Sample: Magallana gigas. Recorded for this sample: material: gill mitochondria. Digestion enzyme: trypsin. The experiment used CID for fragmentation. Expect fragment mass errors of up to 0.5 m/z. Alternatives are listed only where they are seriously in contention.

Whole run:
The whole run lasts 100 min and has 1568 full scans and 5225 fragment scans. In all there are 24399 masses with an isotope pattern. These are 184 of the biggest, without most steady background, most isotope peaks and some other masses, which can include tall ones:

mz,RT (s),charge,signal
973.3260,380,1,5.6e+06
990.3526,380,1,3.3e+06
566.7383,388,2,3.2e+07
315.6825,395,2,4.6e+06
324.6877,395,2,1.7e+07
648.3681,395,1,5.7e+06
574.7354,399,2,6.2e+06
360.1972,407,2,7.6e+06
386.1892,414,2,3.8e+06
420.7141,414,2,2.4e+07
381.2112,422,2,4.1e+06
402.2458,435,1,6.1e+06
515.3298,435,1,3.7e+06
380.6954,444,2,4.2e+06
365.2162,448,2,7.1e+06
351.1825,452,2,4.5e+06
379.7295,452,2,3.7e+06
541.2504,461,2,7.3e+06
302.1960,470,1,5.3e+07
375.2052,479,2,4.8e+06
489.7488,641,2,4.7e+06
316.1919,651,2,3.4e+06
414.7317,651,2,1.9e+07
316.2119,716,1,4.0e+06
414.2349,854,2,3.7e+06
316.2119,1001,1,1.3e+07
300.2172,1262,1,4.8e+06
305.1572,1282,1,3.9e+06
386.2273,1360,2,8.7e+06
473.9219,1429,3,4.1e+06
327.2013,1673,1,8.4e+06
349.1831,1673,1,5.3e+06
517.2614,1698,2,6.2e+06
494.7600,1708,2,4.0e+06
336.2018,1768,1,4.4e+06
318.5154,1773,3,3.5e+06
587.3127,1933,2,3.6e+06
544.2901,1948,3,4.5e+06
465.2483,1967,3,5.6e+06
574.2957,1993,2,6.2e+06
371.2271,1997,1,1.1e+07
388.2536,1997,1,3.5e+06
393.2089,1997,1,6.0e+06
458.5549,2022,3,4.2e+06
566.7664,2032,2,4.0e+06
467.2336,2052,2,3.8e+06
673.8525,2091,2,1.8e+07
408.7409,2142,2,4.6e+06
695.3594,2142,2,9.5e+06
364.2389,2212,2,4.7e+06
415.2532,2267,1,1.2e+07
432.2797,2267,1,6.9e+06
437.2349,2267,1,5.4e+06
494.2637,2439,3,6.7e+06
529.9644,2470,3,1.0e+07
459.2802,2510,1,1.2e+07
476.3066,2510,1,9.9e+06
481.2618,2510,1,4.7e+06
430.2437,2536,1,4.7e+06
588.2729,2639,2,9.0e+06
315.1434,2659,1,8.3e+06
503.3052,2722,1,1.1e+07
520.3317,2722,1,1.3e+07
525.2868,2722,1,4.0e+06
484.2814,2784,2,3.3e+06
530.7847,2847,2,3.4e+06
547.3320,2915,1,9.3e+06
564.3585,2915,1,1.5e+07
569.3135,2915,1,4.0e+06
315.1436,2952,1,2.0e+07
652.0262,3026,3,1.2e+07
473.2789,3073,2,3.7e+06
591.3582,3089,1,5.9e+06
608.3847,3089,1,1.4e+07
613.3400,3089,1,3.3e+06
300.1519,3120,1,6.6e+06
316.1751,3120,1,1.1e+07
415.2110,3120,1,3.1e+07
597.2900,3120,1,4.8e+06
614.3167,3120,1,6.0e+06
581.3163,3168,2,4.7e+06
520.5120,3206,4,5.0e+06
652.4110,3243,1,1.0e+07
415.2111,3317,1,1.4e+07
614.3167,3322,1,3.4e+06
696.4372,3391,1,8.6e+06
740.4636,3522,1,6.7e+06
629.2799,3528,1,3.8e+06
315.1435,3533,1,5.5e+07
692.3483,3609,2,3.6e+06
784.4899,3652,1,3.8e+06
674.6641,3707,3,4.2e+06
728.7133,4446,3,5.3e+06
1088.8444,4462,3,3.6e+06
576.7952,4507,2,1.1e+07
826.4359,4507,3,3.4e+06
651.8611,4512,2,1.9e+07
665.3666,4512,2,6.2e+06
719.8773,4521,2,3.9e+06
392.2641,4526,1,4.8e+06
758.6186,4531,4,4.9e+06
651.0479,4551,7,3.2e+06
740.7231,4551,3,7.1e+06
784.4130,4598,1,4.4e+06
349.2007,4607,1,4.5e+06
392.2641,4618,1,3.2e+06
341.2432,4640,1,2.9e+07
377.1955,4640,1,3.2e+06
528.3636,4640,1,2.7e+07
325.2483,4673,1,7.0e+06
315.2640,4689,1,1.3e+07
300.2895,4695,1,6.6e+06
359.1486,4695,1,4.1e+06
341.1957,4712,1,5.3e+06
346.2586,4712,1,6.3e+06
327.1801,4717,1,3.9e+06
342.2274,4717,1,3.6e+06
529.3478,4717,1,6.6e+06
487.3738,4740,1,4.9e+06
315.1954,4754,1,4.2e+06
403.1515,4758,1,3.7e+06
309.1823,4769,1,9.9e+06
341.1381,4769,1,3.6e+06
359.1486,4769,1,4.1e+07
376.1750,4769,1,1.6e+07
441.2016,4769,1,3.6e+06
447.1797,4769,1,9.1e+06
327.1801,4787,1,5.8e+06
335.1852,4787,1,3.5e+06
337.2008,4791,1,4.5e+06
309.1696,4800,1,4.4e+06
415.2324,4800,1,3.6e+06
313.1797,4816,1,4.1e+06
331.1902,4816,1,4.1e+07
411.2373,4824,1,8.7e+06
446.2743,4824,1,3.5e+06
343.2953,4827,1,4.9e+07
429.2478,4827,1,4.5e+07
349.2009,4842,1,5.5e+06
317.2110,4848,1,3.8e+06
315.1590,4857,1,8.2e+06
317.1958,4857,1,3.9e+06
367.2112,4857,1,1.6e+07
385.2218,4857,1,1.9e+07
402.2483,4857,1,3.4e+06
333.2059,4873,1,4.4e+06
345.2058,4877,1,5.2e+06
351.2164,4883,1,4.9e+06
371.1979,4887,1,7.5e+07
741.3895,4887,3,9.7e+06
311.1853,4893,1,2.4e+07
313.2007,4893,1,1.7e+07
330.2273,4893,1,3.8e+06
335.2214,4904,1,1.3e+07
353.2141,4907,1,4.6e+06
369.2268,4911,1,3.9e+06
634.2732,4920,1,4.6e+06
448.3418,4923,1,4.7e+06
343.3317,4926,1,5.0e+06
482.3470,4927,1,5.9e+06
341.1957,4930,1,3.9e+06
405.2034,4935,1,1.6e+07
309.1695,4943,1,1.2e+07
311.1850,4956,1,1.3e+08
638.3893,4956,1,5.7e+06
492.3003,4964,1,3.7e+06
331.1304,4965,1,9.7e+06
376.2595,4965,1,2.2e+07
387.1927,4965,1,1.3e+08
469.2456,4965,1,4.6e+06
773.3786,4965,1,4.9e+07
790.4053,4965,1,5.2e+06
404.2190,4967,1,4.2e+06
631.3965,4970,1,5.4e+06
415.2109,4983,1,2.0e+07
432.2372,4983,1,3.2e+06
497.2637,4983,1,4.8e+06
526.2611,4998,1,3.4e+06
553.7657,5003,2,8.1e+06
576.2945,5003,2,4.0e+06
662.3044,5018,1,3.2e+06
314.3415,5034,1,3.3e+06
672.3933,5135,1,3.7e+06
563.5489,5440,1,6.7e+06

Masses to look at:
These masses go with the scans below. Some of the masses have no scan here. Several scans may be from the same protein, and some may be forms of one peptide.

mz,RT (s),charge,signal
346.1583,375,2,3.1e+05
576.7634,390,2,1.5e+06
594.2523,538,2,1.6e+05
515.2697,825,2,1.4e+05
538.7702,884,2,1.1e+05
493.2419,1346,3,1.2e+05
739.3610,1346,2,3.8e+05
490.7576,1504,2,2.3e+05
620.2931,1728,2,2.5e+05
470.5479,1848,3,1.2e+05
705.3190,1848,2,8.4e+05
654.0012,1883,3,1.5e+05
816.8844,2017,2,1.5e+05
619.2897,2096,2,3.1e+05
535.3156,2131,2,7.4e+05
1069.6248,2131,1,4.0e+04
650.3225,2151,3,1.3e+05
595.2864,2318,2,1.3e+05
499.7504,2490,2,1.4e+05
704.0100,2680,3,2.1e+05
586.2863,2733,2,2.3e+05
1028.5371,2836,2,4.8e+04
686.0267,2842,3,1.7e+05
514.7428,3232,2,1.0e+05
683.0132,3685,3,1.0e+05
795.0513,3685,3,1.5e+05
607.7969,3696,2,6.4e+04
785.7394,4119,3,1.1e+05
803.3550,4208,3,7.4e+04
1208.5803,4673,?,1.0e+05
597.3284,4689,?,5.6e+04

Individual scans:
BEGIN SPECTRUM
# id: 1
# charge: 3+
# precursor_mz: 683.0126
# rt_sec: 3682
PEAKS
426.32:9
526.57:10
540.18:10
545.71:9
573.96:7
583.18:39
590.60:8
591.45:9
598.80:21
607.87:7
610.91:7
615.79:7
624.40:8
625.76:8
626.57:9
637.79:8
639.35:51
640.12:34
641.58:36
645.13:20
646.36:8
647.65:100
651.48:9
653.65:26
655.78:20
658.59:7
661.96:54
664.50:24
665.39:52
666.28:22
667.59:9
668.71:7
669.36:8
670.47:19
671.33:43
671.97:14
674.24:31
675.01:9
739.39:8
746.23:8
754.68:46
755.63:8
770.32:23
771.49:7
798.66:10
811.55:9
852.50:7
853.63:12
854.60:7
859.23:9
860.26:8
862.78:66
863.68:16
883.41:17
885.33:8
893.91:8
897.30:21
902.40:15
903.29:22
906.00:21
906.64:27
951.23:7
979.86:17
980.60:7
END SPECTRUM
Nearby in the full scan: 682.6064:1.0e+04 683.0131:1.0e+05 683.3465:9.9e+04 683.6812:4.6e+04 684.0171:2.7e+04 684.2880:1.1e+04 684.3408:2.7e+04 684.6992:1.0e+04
Fragment matches:
m/z 540.18: y5
m/z 669.36: y6 +E
m/z 770.32: y7 +T
m/z 883.41: y8 +L
m/z 811.55: y15^2
m/z 426.32: b4
m/z 651.48: b6 +PK
m/z 980.60: b9 +EAE
m/z 583.18: b11^2 +AL
m/z 639.35: b12^2 +L
m/z 754.68: b14^2 +TE
m/z 862.78: b16^2 +SE
m/z 906.00: b17^2 +S
m/z 979.86: b18^2 +M[Oxidation]
m/z 573.96: b11-H2O^2
m/z 853.63: b16-H2O^2
m/z 771.49: y7 iso1
First choice: KSPLPKEAEALLTESESM[Oxidation]A (99%)

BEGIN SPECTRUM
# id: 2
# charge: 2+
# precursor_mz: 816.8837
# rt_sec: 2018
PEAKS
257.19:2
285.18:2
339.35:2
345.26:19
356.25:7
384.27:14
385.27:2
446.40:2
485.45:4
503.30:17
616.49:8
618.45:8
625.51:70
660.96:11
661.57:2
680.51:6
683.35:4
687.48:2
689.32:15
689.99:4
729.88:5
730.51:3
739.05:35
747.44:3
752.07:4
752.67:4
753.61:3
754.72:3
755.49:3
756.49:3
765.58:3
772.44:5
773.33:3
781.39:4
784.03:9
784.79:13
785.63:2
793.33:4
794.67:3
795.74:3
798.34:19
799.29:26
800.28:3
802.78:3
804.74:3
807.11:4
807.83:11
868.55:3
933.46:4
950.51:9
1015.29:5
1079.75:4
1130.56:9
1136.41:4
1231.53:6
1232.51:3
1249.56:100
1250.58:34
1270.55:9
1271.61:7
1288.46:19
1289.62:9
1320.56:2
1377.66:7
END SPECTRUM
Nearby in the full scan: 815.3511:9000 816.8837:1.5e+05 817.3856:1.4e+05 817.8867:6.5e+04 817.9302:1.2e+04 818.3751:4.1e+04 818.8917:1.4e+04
Fragment matches:
m/z 345.26: y3 +P[Oxidation]GR
m/z 446.40: y4 +T
m/z 503.30: y5 +G
m/z 618.45: y6 +D
m/z 950.51: y9 +QGF
m/z 1249.56: y12 +P[Oxidation]GE
m/z 625.51: y12^2
m/z 1320.56: y13 +A
m/z 660.96: y13^2
m/z 1377.66: y14 +G
m/z 689.32: y14^2
m/z 739.05: y15^2 +V
m/z 384.27: b5
m/z 683.35: b8 +P[Oxidation]GE
m/z 868.55: b10 +QG
m/z 1130.56: b12 +FD
m/z 747.44: y7-H2O
m/z 933.46: y9-NH3
m/z 1231.53: y12-H2O
m/z 616.49: y12-H2O^2
m/z 793.33: b9-H2O
m/z 1270.55: b14-H2O
m/z 285.18: a4
m/z 356.25: a5
m/z 807.83: precursor-H2O^2
m/z 385.27: b5 iso1
m/z 1250.58: y12 iso1
First choice: GVVGAP[Oxidation]GEQGFDGTP[Oxidation]GR (75%)

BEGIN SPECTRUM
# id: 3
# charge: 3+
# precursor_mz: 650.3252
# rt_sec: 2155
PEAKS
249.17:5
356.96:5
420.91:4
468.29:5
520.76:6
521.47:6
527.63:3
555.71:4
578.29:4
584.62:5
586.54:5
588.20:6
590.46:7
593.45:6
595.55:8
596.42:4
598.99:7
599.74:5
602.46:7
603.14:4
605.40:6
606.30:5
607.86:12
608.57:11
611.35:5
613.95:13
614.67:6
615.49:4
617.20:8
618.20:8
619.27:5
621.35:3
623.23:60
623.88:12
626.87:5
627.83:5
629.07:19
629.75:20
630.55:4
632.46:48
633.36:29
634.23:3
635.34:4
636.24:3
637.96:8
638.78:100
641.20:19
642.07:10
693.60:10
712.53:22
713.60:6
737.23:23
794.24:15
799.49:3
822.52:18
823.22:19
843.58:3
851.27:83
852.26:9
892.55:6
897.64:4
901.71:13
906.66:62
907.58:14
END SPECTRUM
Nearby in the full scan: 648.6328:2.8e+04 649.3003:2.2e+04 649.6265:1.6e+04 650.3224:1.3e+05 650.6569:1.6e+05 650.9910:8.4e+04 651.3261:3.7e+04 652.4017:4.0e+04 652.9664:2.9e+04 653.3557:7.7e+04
Fragment matches:
m/z 712.53: y6
m/z 693.60: y11^2
m/z 737.23: y12^2 +S
m/z 794.24: y13^2 +N
m/z 851.27: y15^2 +GG
m/z 901.71: y16^2 +T
m/z 249.17: b2 +M[Oxidation]T
m/z 822.52: y14^2 or y7-H2O
m/z 713.60: y6 iso1
First choice: M[Oxidation]TGGNSW[Dioxidation]QQAKPVEIVR (85%)

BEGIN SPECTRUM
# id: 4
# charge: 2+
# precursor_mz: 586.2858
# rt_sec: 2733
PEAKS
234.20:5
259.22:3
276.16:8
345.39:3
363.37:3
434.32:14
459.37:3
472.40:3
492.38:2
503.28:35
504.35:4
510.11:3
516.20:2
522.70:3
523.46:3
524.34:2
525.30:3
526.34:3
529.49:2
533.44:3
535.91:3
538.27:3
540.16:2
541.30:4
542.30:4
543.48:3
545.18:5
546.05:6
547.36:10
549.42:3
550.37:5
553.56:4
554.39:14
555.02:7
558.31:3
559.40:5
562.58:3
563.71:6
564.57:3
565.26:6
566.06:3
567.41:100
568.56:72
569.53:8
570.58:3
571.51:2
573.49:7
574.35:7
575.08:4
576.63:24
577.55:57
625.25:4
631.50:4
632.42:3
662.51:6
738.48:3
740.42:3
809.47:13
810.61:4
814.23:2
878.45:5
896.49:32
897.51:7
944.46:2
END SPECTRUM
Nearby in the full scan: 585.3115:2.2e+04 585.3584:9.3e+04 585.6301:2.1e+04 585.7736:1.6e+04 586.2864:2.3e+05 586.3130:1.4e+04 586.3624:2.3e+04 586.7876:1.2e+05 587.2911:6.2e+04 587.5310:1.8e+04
Fragment matches:
m/z 234.20: y2 +SK
m/z 434.32: y4 +SI
m/z 547.36: y5 +I
m/z 662.51: y6 +D
m/z 809.47: y7 +F
m/z 896.49: y8 +S
m/z 276.16: b2 +M[Oxidation]Q
m/z 625.25: b5 +SFD
m/z 738.48: b6 +I
m/z 577.55: precursor-H2O^2
m/z 810.61: y7 iso1
m/z 897.51: y8 iso1
First choice: M[Oxidation]QSFDISISK (99%)

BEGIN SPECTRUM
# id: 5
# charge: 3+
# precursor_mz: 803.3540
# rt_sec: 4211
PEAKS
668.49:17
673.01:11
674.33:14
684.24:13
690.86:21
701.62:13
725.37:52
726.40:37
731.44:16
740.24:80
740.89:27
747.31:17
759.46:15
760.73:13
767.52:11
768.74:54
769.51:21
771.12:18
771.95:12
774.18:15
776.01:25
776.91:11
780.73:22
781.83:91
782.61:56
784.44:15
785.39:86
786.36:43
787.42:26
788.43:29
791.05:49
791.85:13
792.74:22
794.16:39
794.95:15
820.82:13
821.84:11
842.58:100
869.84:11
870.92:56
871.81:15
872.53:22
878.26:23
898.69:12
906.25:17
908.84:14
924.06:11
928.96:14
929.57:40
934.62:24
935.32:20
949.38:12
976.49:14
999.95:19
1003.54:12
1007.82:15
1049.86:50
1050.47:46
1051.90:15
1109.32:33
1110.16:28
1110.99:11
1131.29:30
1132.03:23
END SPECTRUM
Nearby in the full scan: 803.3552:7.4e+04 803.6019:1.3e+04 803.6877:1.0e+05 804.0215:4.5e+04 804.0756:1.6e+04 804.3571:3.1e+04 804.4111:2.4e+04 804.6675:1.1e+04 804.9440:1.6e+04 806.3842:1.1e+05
Fragment matches:
m/z 668.49: y5
m/z 725.37: y6 +G
m/z 872.53: y7 +F
m/z 929.57: y8 +G
m/z 690.86: b11^2
m/z 740.24: b12^2 +V
m/z 768.74: b13^2 +G
m/z 842.58: b14^2 +F
m/z 870.92: b15^2 +G
m/z 976.49: b17^2 +PN
m/z 1049.86: b18^2 +F
m/z 1131.29: y19^2 or b19^2
First choice: M[Oxidation]RDEEDEIW[Dioxidation]AGVGFGPNFYK (30%)

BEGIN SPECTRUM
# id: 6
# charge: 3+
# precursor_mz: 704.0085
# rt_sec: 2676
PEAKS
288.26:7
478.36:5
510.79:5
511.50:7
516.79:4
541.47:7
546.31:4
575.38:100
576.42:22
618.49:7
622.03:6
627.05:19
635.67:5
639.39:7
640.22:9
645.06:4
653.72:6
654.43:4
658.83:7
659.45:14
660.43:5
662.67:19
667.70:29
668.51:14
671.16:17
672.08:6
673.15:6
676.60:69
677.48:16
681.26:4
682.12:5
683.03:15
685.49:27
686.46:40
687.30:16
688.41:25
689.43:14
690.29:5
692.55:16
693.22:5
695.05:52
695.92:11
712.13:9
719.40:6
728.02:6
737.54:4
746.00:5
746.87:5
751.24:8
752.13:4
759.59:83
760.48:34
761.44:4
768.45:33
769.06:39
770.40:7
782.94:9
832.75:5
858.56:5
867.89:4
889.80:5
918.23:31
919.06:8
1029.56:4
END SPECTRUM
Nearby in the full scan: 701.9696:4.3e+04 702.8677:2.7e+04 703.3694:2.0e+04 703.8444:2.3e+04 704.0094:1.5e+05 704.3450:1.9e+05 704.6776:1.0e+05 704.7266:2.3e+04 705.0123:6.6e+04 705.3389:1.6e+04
Fragment matches:
m/z 478.36: y4
m/z 575.38: y5 +P
m/z 688.41: y6 +L
m/z 759.59: y7 +A
m/z 858.56: y8 +V
m/z 1029.56: y10 +GN
m/z 671.16: y13^2 +PDV
m/z 782.94: y15^2 +SH
m/z 832.75: y16^2 +V
m/z 889.80: y17^2 +N
m/z 918.23: y18^2 +G
m/z 546.31: b5
m/z 770.40: b7 +SH
m/z 541.47: b10^2 +PDV
m/z 627.05: b12^2 +GN
m/z 676.60: b13^2 +V
m/z 712.13: b14^2 +A
m/z 768.45: b15^2 +L
m/z 576.42: y5 iso1
m/z 689.43: y6 iso1
m/z 760.48: y7 iso1
First choice: M[Oxidation]QGNVSHPDVGNVALPGVM[Oxidation]R (99%)

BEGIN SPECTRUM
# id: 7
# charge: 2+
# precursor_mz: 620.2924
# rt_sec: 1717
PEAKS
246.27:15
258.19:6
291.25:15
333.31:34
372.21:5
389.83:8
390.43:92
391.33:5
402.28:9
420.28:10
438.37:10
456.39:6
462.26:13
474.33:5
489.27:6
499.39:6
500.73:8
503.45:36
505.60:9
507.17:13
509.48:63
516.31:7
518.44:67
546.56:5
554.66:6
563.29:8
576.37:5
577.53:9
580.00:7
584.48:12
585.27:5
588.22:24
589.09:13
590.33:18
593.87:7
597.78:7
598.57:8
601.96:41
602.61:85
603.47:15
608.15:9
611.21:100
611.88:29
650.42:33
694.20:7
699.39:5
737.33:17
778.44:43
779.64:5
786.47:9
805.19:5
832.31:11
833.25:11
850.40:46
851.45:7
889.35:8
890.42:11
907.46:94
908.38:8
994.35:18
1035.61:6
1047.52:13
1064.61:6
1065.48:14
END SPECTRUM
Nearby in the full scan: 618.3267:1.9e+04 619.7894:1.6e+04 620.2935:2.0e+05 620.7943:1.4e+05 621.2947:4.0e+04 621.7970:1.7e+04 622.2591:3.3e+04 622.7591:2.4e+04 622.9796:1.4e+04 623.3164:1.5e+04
Fragment matches:
m/z 246.27: y2 +AR
m/z 503.45: y5 +IGS
m/z 650.42: y6 +M[Oxidation]
m/z 778.44: y7 +Q
m/z 389.83: y7^2
m/z 907.46: y8 +E
m/z 1035.61: y9 +Q
m/z 518.44: y9^2
m/z 462.26: b4
m/z 590.33: b5 +Q
m/z 737.33: b6 +M[Oxidation]
m/z 850.40: b7 +I
m/z 994.35: b9 +GS
m/z 1065.48: b10 +A
m/z 372.21: y4-H2O
m/z 1047.52: b10-H2O
m/z 333.31: y3 or b3
m/z 890.42: b8-NH3 or y8-NH3
m/z 611.21: precursor-H2O^2
m/z 779.64: y7 iso1
m/z 851.45: b7 iso1
m/z 908.38: y8 iso1
First choice: GFQEQM[Oxidation]IGSAR (99%)

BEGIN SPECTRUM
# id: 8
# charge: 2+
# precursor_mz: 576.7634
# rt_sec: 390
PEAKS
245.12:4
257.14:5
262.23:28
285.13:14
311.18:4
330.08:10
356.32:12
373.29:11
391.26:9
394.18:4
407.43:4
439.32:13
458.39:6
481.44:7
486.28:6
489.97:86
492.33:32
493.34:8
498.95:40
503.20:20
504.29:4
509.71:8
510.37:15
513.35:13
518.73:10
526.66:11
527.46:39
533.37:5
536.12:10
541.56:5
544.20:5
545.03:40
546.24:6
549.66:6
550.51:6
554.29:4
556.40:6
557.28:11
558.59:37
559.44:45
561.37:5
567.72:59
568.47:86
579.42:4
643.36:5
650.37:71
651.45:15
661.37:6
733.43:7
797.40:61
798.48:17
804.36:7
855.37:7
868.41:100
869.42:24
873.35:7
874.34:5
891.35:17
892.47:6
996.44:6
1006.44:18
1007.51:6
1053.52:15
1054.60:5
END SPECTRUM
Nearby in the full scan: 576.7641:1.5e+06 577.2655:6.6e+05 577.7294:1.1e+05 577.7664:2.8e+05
Fragment matches:
m/z 262.23: y2 +DK
m/z 391.26: y3 +E
m/z 492.33: y4 +T
m/z 579.42: y5 +S
m/z 650.37: y6 +A
m/z 797.40: y7 +M[Oxidation]
m/z 868.41: y8 +A
m/z 996.44: y9 +Q
m/z 498.95: y9^2
m/z 1053.52: y10 +G
m/z 527.46: y10^2
m/z 285.13: b3 +VGQ
m/z 356.32: b4 +A
m/z 503.20: b5 +M[Oxidation]
m/z 661.37: b7 +AS
m/z 891.35: b9 +TE
m/z 1006.44: b10 +D
m/z 245.12: y2-NH3
m/z 373.29: y3-H2O
m/z 561.37: y5-H2O
m/z 486.28: b5-NH3
m/z 556.40: b6-H2O
m/z 557.28: b6-NH3
m/z 643.36: b7-H2O
m/z 873.35: b9-H2O
m/z 257.14: a3
m/z 567.72: precursor-H2O^2
m/z 493.34: y4 iso1
m/z 504.29: b5 iso1
m/z 651.45: y6 iso1
m/z 798.48: y7 iso1
m/z 869.42: y8 iso1
m/z 892.47: b9 iso1
m/z 1007.51: b10 iso1
m/z 1054.60: y10 iso1
First choice: VGQAM[Oxidation]ASTEDK (99%)

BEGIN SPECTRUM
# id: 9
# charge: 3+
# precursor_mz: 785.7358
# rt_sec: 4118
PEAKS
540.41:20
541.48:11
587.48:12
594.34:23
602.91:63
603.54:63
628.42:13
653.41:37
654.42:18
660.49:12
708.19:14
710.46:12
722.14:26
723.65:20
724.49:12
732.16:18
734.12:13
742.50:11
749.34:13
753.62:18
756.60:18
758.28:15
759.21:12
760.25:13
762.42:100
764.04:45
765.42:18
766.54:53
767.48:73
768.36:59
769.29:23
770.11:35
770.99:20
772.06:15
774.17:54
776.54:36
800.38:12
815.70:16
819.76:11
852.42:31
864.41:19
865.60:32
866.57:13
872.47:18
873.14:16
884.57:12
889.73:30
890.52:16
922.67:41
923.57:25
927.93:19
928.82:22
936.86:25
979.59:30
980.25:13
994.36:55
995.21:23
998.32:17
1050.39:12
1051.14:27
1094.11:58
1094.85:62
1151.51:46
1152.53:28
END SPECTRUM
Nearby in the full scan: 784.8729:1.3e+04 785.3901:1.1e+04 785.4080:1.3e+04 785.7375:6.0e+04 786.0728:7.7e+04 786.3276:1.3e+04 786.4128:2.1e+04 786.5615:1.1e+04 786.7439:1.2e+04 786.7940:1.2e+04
Fragment matches:
m/z 540.41: y4
m/z 653.41: y5 +I
m/z 766.54: y6 +I
m/z 865.60: y7 +V
m/z 602.91: y10^2 +PNK
m/z 660.49: y11^2 +D
m/z 734.12: y12^2 +F
m/z 815.70: y13^2 +Y
m/z 994.36: y16^2 +DQN
m/z 1094.11: y18^2 +SL
m/z 762.42: y19^3 +P
m/z 1151.51: b10
m/z 852.42: b15^2
m/z 594.34: b6-H2O
m/z 872.47: b8-NH3 or y14^2
m/z 654.42: y5 iso1
m/z 866.57: y7 iso1
m/z 1152.53: b10 iso1
First choice: APSLDQNYFDPNKVIIYTTR (99%)

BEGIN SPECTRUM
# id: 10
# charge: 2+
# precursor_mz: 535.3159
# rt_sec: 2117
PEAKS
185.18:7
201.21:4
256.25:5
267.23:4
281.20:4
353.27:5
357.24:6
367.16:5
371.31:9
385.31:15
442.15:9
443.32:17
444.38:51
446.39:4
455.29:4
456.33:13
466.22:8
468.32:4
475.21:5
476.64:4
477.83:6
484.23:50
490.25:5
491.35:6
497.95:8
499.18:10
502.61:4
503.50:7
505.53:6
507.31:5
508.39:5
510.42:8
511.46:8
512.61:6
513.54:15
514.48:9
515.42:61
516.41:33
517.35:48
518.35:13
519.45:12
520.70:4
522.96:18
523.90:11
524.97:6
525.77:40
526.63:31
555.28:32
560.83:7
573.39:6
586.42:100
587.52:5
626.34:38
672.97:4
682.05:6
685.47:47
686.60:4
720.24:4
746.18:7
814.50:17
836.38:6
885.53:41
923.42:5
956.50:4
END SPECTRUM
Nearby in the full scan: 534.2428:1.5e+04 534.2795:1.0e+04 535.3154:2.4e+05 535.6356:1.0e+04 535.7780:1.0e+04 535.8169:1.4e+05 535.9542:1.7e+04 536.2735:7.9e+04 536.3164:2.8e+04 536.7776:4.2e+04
Fragment matches:
m/z 444.38: y4
m/z 515.42: y5 +A
m/z 586.42: y6 +A
m/z 685.47: y7 +V
m/z 814.50: y8 +E
m/z 885.53: y9 +A
m/z 443.32: y9^2
m/z 956.50: y10 +A
m/z 185.18: b2 +IA
m/z 256.25: b3 +A
m/z 385.31: b4 +E
m/z 484.23: b5 +V
m/z 555.28: b6 +A
m/z 626.34: b7 +A
m/z 836.38: b9 +PL
m/z 923.42: b10 +S
m/z 367.16: b4-H2O
m/z 466.22: b5-H2O
m/z 357.24: a4
m/z 456.33: a5
m/z 587.52: y6 iso1
m/z 686.60: y7 iso1
First choice: IAAEVAAPLSK (99%)

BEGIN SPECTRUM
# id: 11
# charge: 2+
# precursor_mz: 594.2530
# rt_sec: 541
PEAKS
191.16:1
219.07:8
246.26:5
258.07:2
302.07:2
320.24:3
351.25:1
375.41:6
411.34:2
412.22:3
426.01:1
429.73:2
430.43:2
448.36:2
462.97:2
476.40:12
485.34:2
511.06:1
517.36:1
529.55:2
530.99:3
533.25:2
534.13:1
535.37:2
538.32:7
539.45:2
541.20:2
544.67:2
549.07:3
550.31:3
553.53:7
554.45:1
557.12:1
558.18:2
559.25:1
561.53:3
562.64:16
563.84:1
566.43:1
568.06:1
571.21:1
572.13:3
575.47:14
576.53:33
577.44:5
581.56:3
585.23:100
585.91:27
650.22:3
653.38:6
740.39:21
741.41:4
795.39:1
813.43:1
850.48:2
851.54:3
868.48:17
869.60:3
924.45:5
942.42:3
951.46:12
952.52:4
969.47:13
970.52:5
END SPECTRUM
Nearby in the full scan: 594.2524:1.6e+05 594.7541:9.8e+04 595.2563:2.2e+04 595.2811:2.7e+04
Fragment matches:
m/z 246.26: y2 +AR
m/z 375.41: y3 +E
m/z 538.32: y4 +Y
m/z 653.38: y5 +D
m/z 740.39: y6 +S
m/z 868.48: y7 +Q
m/z 969.47: y8 +T
m/z 485.34: y8^2
m/z 219.07: b2 +M[Oxidation]A
m/z 320.24: b3 +T
m/z 448.36: b4 +Q
m/z 650.22: b6 +SD
m/z 813.43: b7 +Y
m/z 942.42: b8 +E
m/z 951.46: y8-H2O
m/z 476.40: y8-H2O^2
m/z 924.45: b8-H2O
m/z 585.23: precursor-H2O^2
m/z 539.45: y4 iso1
m/z 741.41: y6 iso1
m/z 869.60: y7 iso1
m/z 970.52: y8 iso1
First choice: M[Oxidation]ATQSDYEAR (99%)

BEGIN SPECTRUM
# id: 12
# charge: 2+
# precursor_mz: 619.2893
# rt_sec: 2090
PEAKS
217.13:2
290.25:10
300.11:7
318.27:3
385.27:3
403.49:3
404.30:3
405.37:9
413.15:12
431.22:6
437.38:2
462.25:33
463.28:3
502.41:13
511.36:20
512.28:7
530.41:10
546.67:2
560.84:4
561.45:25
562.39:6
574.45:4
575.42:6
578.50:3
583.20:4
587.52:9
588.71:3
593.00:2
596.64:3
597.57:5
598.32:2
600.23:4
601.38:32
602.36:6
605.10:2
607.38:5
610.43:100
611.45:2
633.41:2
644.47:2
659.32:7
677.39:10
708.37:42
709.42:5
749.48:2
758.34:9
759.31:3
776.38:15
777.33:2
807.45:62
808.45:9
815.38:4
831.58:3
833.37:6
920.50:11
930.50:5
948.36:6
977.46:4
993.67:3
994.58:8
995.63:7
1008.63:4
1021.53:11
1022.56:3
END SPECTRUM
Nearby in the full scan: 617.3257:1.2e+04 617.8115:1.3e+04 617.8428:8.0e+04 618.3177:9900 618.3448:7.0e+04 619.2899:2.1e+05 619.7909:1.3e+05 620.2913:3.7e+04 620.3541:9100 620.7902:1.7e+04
Fragment matches:
m/z 290.25: y2 +DR
m/z 405.37: y3 +D
m/z 462.25: y4 +G
m/z 561.45: y5 +V
m/z 708.37: y6 +M[Oxidation]
m/z 807.45: y7 +V
m/z 404.30: y7^2
m/z 920.50: y8 +I
m/z 1021.53: y9 +T
m/z 511.36: y9^2
m/z 217.13: b2 +TD
m/z 318.27: b3 +T
m/z 431.22: b4 +I
m/z 530.41: b5 +V
m/z 677.39: b6 +M[Oxidation]
m/z 776.38: b7 +V
m/z 300.11: b3-H2O
m/z 413.15: b4-H2O
m/z 659.32: b6-H2O
m/z 758.34: b7-H2O
m/z 815.38: b8-H2O
m/z 930.50: b9-H2O
m/z 502.41: y9-H2O^2 or a5
m/z 610.43: precursor-H2O^2
m/z 463.28: y4 iso1
m/z 562.39: y5 iso1
m/z 709.42: y6 iso1
m/z 759.31: b7-H2O iso1
m/z 777.33: b7 iso1
m/z 808.45: y7 iso1
m/z 1022.56: y9 iso1
First choice: TDTIVM[Oxidation]VGDDR (99%)

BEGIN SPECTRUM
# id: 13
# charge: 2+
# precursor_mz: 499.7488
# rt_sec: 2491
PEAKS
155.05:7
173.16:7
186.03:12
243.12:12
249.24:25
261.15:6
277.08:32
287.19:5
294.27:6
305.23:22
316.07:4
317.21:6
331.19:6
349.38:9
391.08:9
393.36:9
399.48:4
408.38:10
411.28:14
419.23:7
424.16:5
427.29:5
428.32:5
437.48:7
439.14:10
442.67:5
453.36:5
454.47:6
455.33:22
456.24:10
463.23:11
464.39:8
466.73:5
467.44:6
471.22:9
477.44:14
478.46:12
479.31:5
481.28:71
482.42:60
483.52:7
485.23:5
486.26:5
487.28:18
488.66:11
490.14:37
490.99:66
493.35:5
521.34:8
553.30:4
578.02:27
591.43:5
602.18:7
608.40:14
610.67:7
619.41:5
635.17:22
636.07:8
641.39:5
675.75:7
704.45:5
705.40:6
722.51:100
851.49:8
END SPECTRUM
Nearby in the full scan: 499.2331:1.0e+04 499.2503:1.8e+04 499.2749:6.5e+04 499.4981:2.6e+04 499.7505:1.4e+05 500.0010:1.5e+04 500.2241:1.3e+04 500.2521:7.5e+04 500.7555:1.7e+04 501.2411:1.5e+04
Fragment matches:
m/z 294.27: y2 +FK
m/z 408.38: y3 +N
m/z 521.34: y4 +L
m/z 608.40: y5 +S
m/z 722.51: y6 +N
m/z 851.49: y7 +E
m/z 277.08: b2 +FE
m/z 391.08: b3 +N
m/z 704.45: y6-H2O
m/z 249.24: a2
m/z 490.99: precursor-H2O^2
First choice: FENSLNFK (80%)

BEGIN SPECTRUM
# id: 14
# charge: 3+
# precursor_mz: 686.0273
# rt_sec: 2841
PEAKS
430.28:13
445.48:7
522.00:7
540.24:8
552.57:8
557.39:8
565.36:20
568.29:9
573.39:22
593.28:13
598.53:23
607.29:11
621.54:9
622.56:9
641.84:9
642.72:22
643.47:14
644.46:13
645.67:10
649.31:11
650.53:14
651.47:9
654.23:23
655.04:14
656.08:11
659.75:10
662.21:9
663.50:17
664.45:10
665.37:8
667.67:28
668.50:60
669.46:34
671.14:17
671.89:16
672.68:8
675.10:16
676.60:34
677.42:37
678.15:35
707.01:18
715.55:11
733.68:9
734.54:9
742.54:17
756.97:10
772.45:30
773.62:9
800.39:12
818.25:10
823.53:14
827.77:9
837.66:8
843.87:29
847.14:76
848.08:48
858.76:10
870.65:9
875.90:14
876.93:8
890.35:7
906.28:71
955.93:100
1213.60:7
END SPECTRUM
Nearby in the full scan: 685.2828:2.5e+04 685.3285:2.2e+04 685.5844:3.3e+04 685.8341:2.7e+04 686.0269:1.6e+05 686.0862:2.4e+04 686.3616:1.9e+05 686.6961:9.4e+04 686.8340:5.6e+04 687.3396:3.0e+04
Fragment matches:
m/z 445.48: y4
m/z 573.39: y5 +Q
m/z 772.45: y8 +GAA
m/z 858.76: y18^2
m/z 540.24: b6
m/z 1213.60: b12
m/z 906.28: b19^2
m/z 955.93: b20^2 +V
m/z 733.68: b16-H2O^2
m/z 715.55: y7 or y14^2
m/z 742.54: b8 or b16^2
m/z 870.65: b18^2 or b9
m/z 773.62: y8 iso1
First choice: LVQGAASDQETLAGAAQQAVK (90%)

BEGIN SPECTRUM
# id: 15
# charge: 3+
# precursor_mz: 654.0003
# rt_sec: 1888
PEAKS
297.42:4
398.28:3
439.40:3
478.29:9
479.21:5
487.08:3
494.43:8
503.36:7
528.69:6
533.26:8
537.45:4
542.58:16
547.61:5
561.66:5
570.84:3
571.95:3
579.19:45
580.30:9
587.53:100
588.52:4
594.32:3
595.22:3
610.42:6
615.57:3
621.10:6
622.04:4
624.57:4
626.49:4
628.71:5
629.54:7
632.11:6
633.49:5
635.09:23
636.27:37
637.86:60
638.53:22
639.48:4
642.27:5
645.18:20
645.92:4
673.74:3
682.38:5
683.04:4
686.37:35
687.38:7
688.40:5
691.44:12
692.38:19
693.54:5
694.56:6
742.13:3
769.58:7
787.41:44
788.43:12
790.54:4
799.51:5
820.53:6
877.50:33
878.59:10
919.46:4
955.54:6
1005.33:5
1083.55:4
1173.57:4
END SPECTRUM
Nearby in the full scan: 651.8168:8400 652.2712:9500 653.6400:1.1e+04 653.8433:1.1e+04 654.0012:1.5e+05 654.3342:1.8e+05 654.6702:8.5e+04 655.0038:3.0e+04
Fragment matches: no assignments
First choice: not identified

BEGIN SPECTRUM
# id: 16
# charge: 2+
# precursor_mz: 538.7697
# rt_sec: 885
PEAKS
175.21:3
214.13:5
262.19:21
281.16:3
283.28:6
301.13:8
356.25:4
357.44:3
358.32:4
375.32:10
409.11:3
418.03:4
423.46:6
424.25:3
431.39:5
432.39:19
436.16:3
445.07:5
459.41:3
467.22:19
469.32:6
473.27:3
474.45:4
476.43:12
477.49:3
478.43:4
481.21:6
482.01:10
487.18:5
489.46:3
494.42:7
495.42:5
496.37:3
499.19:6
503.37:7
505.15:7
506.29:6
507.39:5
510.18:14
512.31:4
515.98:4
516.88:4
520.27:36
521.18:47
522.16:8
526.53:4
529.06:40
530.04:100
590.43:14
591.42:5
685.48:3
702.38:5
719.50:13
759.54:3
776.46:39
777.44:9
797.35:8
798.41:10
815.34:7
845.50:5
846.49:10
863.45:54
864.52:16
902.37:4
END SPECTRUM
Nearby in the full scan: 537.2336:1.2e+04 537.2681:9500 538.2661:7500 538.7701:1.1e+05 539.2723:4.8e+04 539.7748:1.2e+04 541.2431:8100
Fragment matches:
m/z 175.21: y1 +R
m/z 262.19: y2 +S
m/z 375.32: y3 +I
m/z 476.43: y4 +T
m/z 590.43: y5 +N
m/z 719.50: y6 +E
m/z 776.46: y7 +G
m/z 863.45: y8 +S
m/z 432.39: y8^2
m/z 482.01: y9^2 +V
m/z 510.18: y10^2 +G
m/z 214.13: b3 +GGV
m/z 301.13: b4 +S
m/z 487.18: b6 +GE
m/z 845.50: y8-H2O
m/z 846.49: y8-NH3
m/z 283.28: b4-H2O
m/z 469.32: b6-H2O
m/z 797.35: b9-H2O
m/z 798.41: b9-NH3
m/z 530.04: precursor-H2O^2
m/z 477.49: y4 iso1
m/z 591.42: y5 iso1
m/z 777.44: y7 iso1
m/z 864.52: y8 iso1
First choice: GGVSGENTISR (99%)

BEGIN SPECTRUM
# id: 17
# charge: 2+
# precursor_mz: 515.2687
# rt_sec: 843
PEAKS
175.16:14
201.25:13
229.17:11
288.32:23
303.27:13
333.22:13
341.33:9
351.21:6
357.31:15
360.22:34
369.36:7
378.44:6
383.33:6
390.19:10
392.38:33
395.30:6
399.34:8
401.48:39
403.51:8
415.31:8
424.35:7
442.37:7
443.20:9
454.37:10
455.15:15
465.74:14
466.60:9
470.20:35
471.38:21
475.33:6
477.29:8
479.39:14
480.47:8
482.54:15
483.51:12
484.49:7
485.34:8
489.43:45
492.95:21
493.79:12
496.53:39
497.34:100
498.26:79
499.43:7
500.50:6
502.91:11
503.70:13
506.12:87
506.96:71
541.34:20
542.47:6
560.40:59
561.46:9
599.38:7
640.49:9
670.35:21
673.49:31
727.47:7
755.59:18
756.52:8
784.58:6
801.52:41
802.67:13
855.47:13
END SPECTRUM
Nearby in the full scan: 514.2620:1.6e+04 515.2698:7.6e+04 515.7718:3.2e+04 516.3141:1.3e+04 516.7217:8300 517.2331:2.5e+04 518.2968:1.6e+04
Fragment matches:
m/z 175.16: y1 +R
m/z 303.27: y2 +Q
m/z 360.22: y3 +G
m/z 489.43: y4 +E
m/z 560.40: y5 +A
m/z 673.49: y6 +L
m/z 801.52: y7 +Q
m/z 401.48: y7^2
m/z 229.17: b2 +VE
m/z 357.31: b3 +Q
m/z 470.20: b4 +L
m/z 541.34: b5 +A
m/z 670.35: b6 +E
m/z 727.47: b7 +G
m/z 855.47: b8 +Q
m/z 784.58: y7-NH3
m/z 201.25: a2
m/z 442.37: a4
m/z 506.12: precursor-H2O^2
m/z 561.46: y5 iso1
m/z 802.67: y7 iso1
First choice: VEQLAEGQR (99%)

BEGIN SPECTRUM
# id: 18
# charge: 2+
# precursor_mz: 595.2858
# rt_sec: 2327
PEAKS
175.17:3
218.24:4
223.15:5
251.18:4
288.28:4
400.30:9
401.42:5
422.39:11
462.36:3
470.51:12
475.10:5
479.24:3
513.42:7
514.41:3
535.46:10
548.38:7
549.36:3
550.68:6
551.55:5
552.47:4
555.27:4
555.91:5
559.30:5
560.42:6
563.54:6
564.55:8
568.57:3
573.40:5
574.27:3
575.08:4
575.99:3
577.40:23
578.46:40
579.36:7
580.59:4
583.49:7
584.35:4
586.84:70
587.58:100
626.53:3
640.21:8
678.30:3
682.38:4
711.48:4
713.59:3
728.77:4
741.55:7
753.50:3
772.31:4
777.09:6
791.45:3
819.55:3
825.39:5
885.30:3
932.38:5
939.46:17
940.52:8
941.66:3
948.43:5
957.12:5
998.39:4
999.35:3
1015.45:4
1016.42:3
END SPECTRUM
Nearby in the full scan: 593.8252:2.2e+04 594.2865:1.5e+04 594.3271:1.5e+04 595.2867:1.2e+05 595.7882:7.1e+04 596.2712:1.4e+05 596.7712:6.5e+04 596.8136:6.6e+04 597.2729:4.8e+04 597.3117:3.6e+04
Fragment matches:
m/z 175.17: y1 +R
m/z 288.28: y2 +I
m/z 548.38: y4 +M[Oxidation]I
m/z 711.48: y5 +Y
m/z 825.39: y6 +N
m/z 939.46: y7 +N
m/z 470.51: y7^2
m/z 251.18: b2 +SY
m/z 479.24: b4 +NN
m/z 1015.45: b8
m/z 772.31: b6-NH3
m/z 885.30: b7-NH3
m/z 998.39: b8-NH3
m/z 223.15: a2
m/z 549.36: y4 iso1
m/z 940.52: y7 iso1
m/z 999.35: b8-NH3 iso1
m/z 1016.42: b8 iso1
First choice: SYNNYM[Oxidation]IIR (99%)

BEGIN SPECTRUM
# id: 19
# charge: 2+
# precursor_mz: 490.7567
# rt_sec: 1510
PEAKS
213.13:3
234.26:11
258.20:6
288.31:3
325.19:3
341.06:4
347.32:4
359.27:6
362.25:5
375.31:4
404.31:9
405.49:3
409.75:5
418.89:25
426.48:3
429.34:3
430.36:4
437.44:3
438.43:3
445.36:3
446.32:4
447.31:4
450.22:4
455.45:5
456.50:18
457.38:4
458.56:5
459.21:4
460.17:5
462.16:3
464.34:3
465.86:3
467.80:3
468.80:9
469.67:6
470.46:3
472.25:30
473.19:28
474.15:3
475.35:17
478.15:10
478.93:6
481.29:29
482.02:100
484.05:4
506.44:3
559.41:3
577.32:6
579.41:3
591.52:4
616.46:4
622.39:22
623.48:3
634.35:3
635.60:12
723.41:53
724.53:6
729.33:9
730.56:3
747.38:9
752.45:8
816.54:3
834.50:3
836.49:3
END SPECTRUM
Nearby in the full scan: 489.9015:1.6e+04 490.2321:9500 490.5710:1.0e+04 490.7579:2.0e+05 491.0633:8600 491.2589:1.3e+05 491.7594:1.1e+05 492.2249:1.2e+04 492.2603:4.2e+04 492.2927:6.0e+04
Fragment matches:
m/z 234.26: y2 +SK
m/z 347.32: y3 +L
m/z 404.31: y4 +G
m/z 475.35: y5 +A
m/z 622.39: y6 +M[Oxidation]
m/z 723.41: y7 +T
m/z 836.49: y8 +L
m/z 418.89: y8^2
m/z 258.20: b3 +SGL
m/z 359.27: b4 +T
m/z 577.32: b6 +M[Oxidation]A
m/z 634.35: b7 +G
m/z 747.38: b8 +L
m/z 834.50: b9 +S
m/z 729.33: b8-H2O
m/z 816.54: b9-H2O
m/z 482.02: precursor-H2O^2
m/z 405.49: y4 iso1
m/z 623.48: y6 iso1
m/z 724.53: y7 iso1
First choice: SGLTM[Oxidation]AGLSK (99%)

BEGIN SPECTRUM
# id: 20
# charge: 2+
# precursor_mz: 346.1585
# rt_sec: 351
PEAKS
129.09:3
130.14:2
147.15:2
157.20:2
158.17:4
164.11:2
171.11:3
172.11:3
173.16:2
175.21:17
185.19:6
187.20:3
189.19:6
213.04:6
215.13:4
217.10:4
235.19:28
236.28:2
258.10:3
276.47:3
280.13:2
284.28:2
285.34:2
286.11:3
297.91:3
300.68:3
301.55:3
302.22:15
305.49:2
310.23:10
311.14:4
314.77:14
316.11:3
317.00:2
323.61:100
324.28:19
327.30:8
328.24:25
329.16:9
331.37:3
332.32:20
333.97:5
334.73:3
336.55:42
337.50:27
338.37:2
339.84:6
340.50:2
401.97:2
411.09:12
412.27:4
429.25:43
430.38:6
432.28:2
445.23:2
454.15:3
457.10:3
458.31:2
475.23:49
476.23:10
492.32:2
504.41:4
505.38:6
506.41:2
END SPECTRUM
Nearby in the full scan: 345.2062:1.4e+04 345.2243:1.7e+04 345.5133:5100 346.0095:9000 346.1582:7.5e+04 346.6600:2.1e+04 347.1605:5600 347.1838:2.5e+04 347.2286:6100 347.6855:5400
Fragment matches: no assignments
First choice: unidentified

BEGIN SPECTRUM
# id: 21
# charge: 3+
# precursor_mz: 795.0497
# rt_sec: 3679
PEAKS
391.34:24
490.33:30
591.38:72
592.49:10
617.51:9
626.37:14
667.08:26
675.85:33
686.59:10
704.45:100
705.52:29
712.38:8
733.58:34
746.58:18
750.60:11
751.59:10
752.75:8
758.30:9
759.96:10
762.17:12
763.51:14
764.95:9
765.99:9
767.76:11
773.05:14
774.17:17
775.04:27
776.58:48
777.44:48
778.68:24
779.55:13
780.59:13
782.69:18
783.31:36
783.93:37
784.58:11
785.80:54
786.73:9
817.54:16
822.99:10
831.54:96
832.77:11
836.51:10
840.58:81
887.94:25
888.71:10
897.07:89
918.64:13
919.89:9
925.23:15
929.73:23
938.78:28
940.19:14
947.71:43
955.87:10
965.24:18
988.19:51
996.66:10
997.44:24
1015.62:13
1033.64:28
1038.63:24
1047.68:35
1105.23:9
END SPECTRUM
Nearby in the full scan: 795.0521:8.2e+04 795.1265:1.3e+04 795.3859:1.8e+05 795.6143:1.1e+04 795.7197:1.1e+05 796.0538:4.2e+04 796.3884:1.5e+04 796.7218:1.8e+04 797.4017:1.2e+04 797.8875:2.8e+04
Fragment matches:
m/z 391.34: y3 +TDR
m/z 490.33: y4 +V
m/z 591.38: y5 +T
m/z 704.45: y6 +L
m/z 817.54: y7 +I
m/z 918.64: y8 +T
m/z 1033.64: y9 +D
m/z 836.51: y15^2
m/z 929.73: y17^2 +GE
m/z 965.24: y18^2 +A
m/z 712.38: b9
m/z 626.37: b14^2
m/z 675.85: b15^2 +V
m/z 783.93: b17^2 +DT
m/z 840.58: b18^2 +I
m/z 897.07: b19^2 +L
m/z 947.71: b20^2 +T
m/z 1047.68: b22^2 +VT
m/z 1105.23: b23^2 +D
m/z 1015.62: y9-H2O
m/z 775.04: b17-H2O^2
m/z 831.54: b18-H2O^2
m/z 988.19: b21-H2O^2
m/z 733.58: b16^2 or y21^3
m/z 592.49: y5 iso1
m/z 705.52: y6 iso1
First choice: GAGPTAAGESHEDAVDTILTVTDR (99%)

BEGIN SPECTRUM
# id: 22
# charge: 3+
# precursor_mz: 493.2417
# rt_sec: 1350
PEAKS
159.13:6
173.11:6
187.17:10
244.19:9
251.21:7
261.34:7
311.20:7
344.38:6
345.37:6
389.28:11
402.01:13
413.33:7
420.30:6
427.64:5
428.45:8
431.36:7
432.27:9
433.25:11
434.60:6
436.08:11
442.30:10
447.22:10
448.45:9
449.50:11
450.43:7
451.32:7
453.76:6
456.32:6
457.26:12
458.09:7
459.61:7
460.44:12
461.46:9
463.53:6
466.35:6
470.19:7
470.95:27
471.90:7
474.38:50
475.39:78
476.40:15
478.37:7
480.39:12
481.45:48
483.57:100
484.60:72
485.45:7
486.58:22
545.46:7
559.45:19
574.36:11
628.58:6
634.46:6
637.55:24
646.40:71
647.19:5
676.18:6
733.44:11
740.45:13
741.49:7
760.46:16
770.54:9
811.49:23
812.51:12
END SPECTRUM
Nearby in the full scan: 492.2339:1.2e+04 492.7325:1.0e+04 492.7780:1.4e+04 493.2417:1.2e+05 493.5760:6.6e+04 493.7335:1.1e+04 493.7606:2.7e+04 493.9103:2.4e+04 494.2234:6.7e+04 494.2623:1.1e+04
Fragment matches:
m/z 261.34: y2 +NK
m/z 389.28: y3 +Q
m/z 559.45: y5 +GL
m/z 402.01: y7^2 +DQ
m/z 466.35: y8^2 +E
m/z 646.40: y12^2
m/z 187.17: b2 +SV
m/z 345.37: b4 +AS
m/z 676.18: b7 +TTE
m/z 460.44: b9^2 +DQ
m/z 545.46: b11^2 +GL
m/z 244.19: y2-NH3
m/z 159.13: a2
First choice: SVASTTEDQGLQNK (99%)

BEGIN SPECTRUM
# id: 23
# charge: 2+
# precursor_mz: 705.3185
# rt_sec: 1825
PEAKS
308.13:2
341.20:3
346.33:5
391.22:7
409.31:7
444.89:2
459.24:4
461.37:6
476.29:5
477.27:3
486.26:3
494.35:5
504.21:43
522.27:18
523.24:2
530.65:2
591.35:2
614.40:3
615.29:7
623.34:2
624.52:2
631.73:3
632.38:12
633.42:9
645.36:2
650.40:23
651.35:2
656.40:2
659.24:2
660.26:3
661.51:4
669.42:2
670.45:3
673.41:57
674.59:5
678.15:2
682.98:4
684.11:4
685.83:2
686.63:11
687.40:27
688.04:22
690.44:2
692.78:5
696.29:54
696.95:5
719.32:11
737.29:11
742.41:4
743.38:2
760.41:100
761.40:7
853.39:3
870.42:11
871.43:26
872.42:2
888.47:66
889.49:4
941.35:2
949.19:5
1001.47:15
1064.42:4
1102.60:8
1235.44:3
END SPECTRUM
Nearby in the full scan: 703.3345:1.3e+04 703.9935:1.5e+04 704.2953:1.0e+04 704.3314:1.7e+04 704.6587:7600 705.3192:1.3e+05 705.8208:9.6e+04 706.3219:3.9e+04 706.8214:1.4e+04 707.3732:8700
Fragment matches:
m/z 346.33: y3 +GNR
m/z 461.37: y4 +D
m/z 673.41: y6 +PD
m/z 760.41: y7 +S
m/z 888.47: y8 +Q
m/z 444.89: y8^2
m/z 1001.47: y9 +I
m/z 1102.60: y10 +T
m/z 308.13: b3 +SGY
m/z 409.31: b4 +T
m/z 522.27: b5 +I
m/z 650.40: b6 +Q
m/z 737.29: b7 +S
m/z 1064.42: b10 +PDD
m/z 656.40: y6-NH3
m/z 742.41: y7-H2O
m/z 870.42: y8-H2O
m/z 871.43: y8-NH3
m/z 391.22: b4-H2O
m/z 504.21: b5-H2O
m/z 632.38: b6-H2O
m/z 719.32: b7-H2O
m/z 494.35: a5
m/z 696.29: precursor-H2O^2
m/z 523.24: b5 iso1
m/z 651.35: b6 iso1
m/z 674.59: y6 iso1
m/z 761.40: y7 iso1
m/z 872.42: y8-NH3 iso1
m/z 889.49: y8 iso1
First choice: SGYTIQSPDDGNR (99%)

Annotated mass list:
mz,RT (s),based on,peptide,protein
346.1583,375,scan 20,unknown,-
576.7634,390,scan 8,VGQAM[Oxidation]ASTEDK,Dolichyl-diphosphooligosaccharide--protein glycosyltransferase subunit STT3A (A0A8W8NHW1)
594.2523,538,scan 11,M[Oxidation]ATQSDYEAR,Receptor ligand binding region domain-containing protein (A0A8W8KBL8)
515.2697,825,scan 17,VEQLAEGQR,Flotillin-2 (K1QGA2)
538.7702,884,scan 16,GGVSGENTISR,a variant or close relative of Talin-1 (A0A8W8NQ89)
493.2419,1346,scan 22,SVASTTEDQGLQNK,Talin-1 (A0A8W8NQ89)
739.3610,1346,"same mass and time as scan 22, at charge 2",SVASTTEDQGLQNK,Talin-1 (A0A8W8NQ89)
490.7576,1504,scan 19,SGLTM[Oxidation]AGLSK,Talin-1 (A0A8W8NQ89)
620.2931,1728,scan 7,GFQEQM[Oxidation]IGSAR,Talin-1 (A0A8W8NQ89)
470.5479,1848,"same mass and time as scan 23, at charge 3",SGYTIQSPDDGNR,Fibropellin-1 (A0A8W8JHD7)
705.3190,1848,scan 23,SGYTIQSPDDGNR,Fibropellin-1 (A0A8W8JHD7)
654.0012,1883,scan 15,unknown,-
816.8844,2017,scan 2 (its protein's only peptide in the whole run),GVVGAP[Oxidation]GEQGFDGTP[Oxidation]GR (uncertain),"Collagen alpha-1(IV) chain (K1R1A5), if the peptide is right (rests on one peptide)"
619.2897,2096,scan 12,TDTIVM[Oxidation]VGDDR,Flotillin-2 (K1QGA2)
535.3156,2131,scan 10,IAAEVAAPLSK,Flotillin-2 (K1QGA2)
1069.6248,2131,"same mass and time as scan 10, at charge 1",IAAEVAAPLSK,Flotillin-2 (K1QGA2)
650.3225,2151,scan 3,M[Oxidation]TGGNSW[Dioxidation]QQAKPVEIVR,Uncharacterized protein yfeX (K1RBF6)
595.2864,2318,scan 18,SYNNYM[Oxidation]IIR,Fibropellin-1 (A0A8W8JHD7)
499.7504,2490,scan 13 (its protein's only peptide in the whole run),FENSLNFK (uncertain),"Uncharacterized protein (K1QBR5), if the peptide is right (rests on one peptide)"
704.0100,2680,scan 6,M[Oxidation]QGNVSHPDVGNVALPGVM[Oxidation]R,Talin-1 (A0A8W8NQ89)
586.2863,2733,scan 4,M[Oxidation]QSFDISISK,Fibropellin-1 (A0A8W8JHD7)
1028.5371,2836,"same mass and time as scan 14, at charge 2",LVQGAASDQETLAGAAQQAVK,Talin-1 (A0A8W8NQ89)
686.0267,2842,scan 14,LVQGAASDQETLAGAAQQAVK,Talin-1 (A0A8W8NQ89)
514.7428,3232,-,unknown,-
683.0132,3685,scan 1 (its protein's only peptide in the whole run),KSPLPKEAEALLTESESM[Oxidation]A,Major facilitator superfamily domain-containing protein 5 (K1QRM0) (rests on one peptide)
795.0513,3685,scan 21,GAGPTAAGESHEDAVDTILTVTDR,Talin-1 (A0A8W8NQ89)
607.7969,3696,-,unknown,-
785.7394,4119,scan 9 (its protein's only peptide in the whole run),APSLDQNYFDPNKVIIYTTR,BSD domain-containing protein (A0A8W8HY89) (rests on one peptide)
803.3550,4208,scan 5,M[Oxidation]RDEEDEIW[Dioxidation]AGVGFGPNFYK (only a guess),"Uncharacterized protein yfeX (K1RBF6), if the peptide is right"
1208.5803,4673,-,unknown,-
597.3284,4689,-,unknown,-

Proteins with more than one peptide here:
- Scans 4, 18 and 23: 3 peptides of Fibropellin-1 (A0A8W8JHD7, Magallana gigas). These scans cover residues 294-302, 904-916 and 1539-1548 of its 4053 residues.
- Scans 6, 7, 14, 16, 19, 21 and 22: 7 peptides of Talin-1 (A0A8W8NQ89, Magallana gigas) or of its close relatives.
- Scans 10, 12 and 17: 3 peptides of Flotillin-2 (CGI_10024320, K1QGA2, Magallana gigas). These scans cover residues 325-333 and 395-416 of its 452 residues.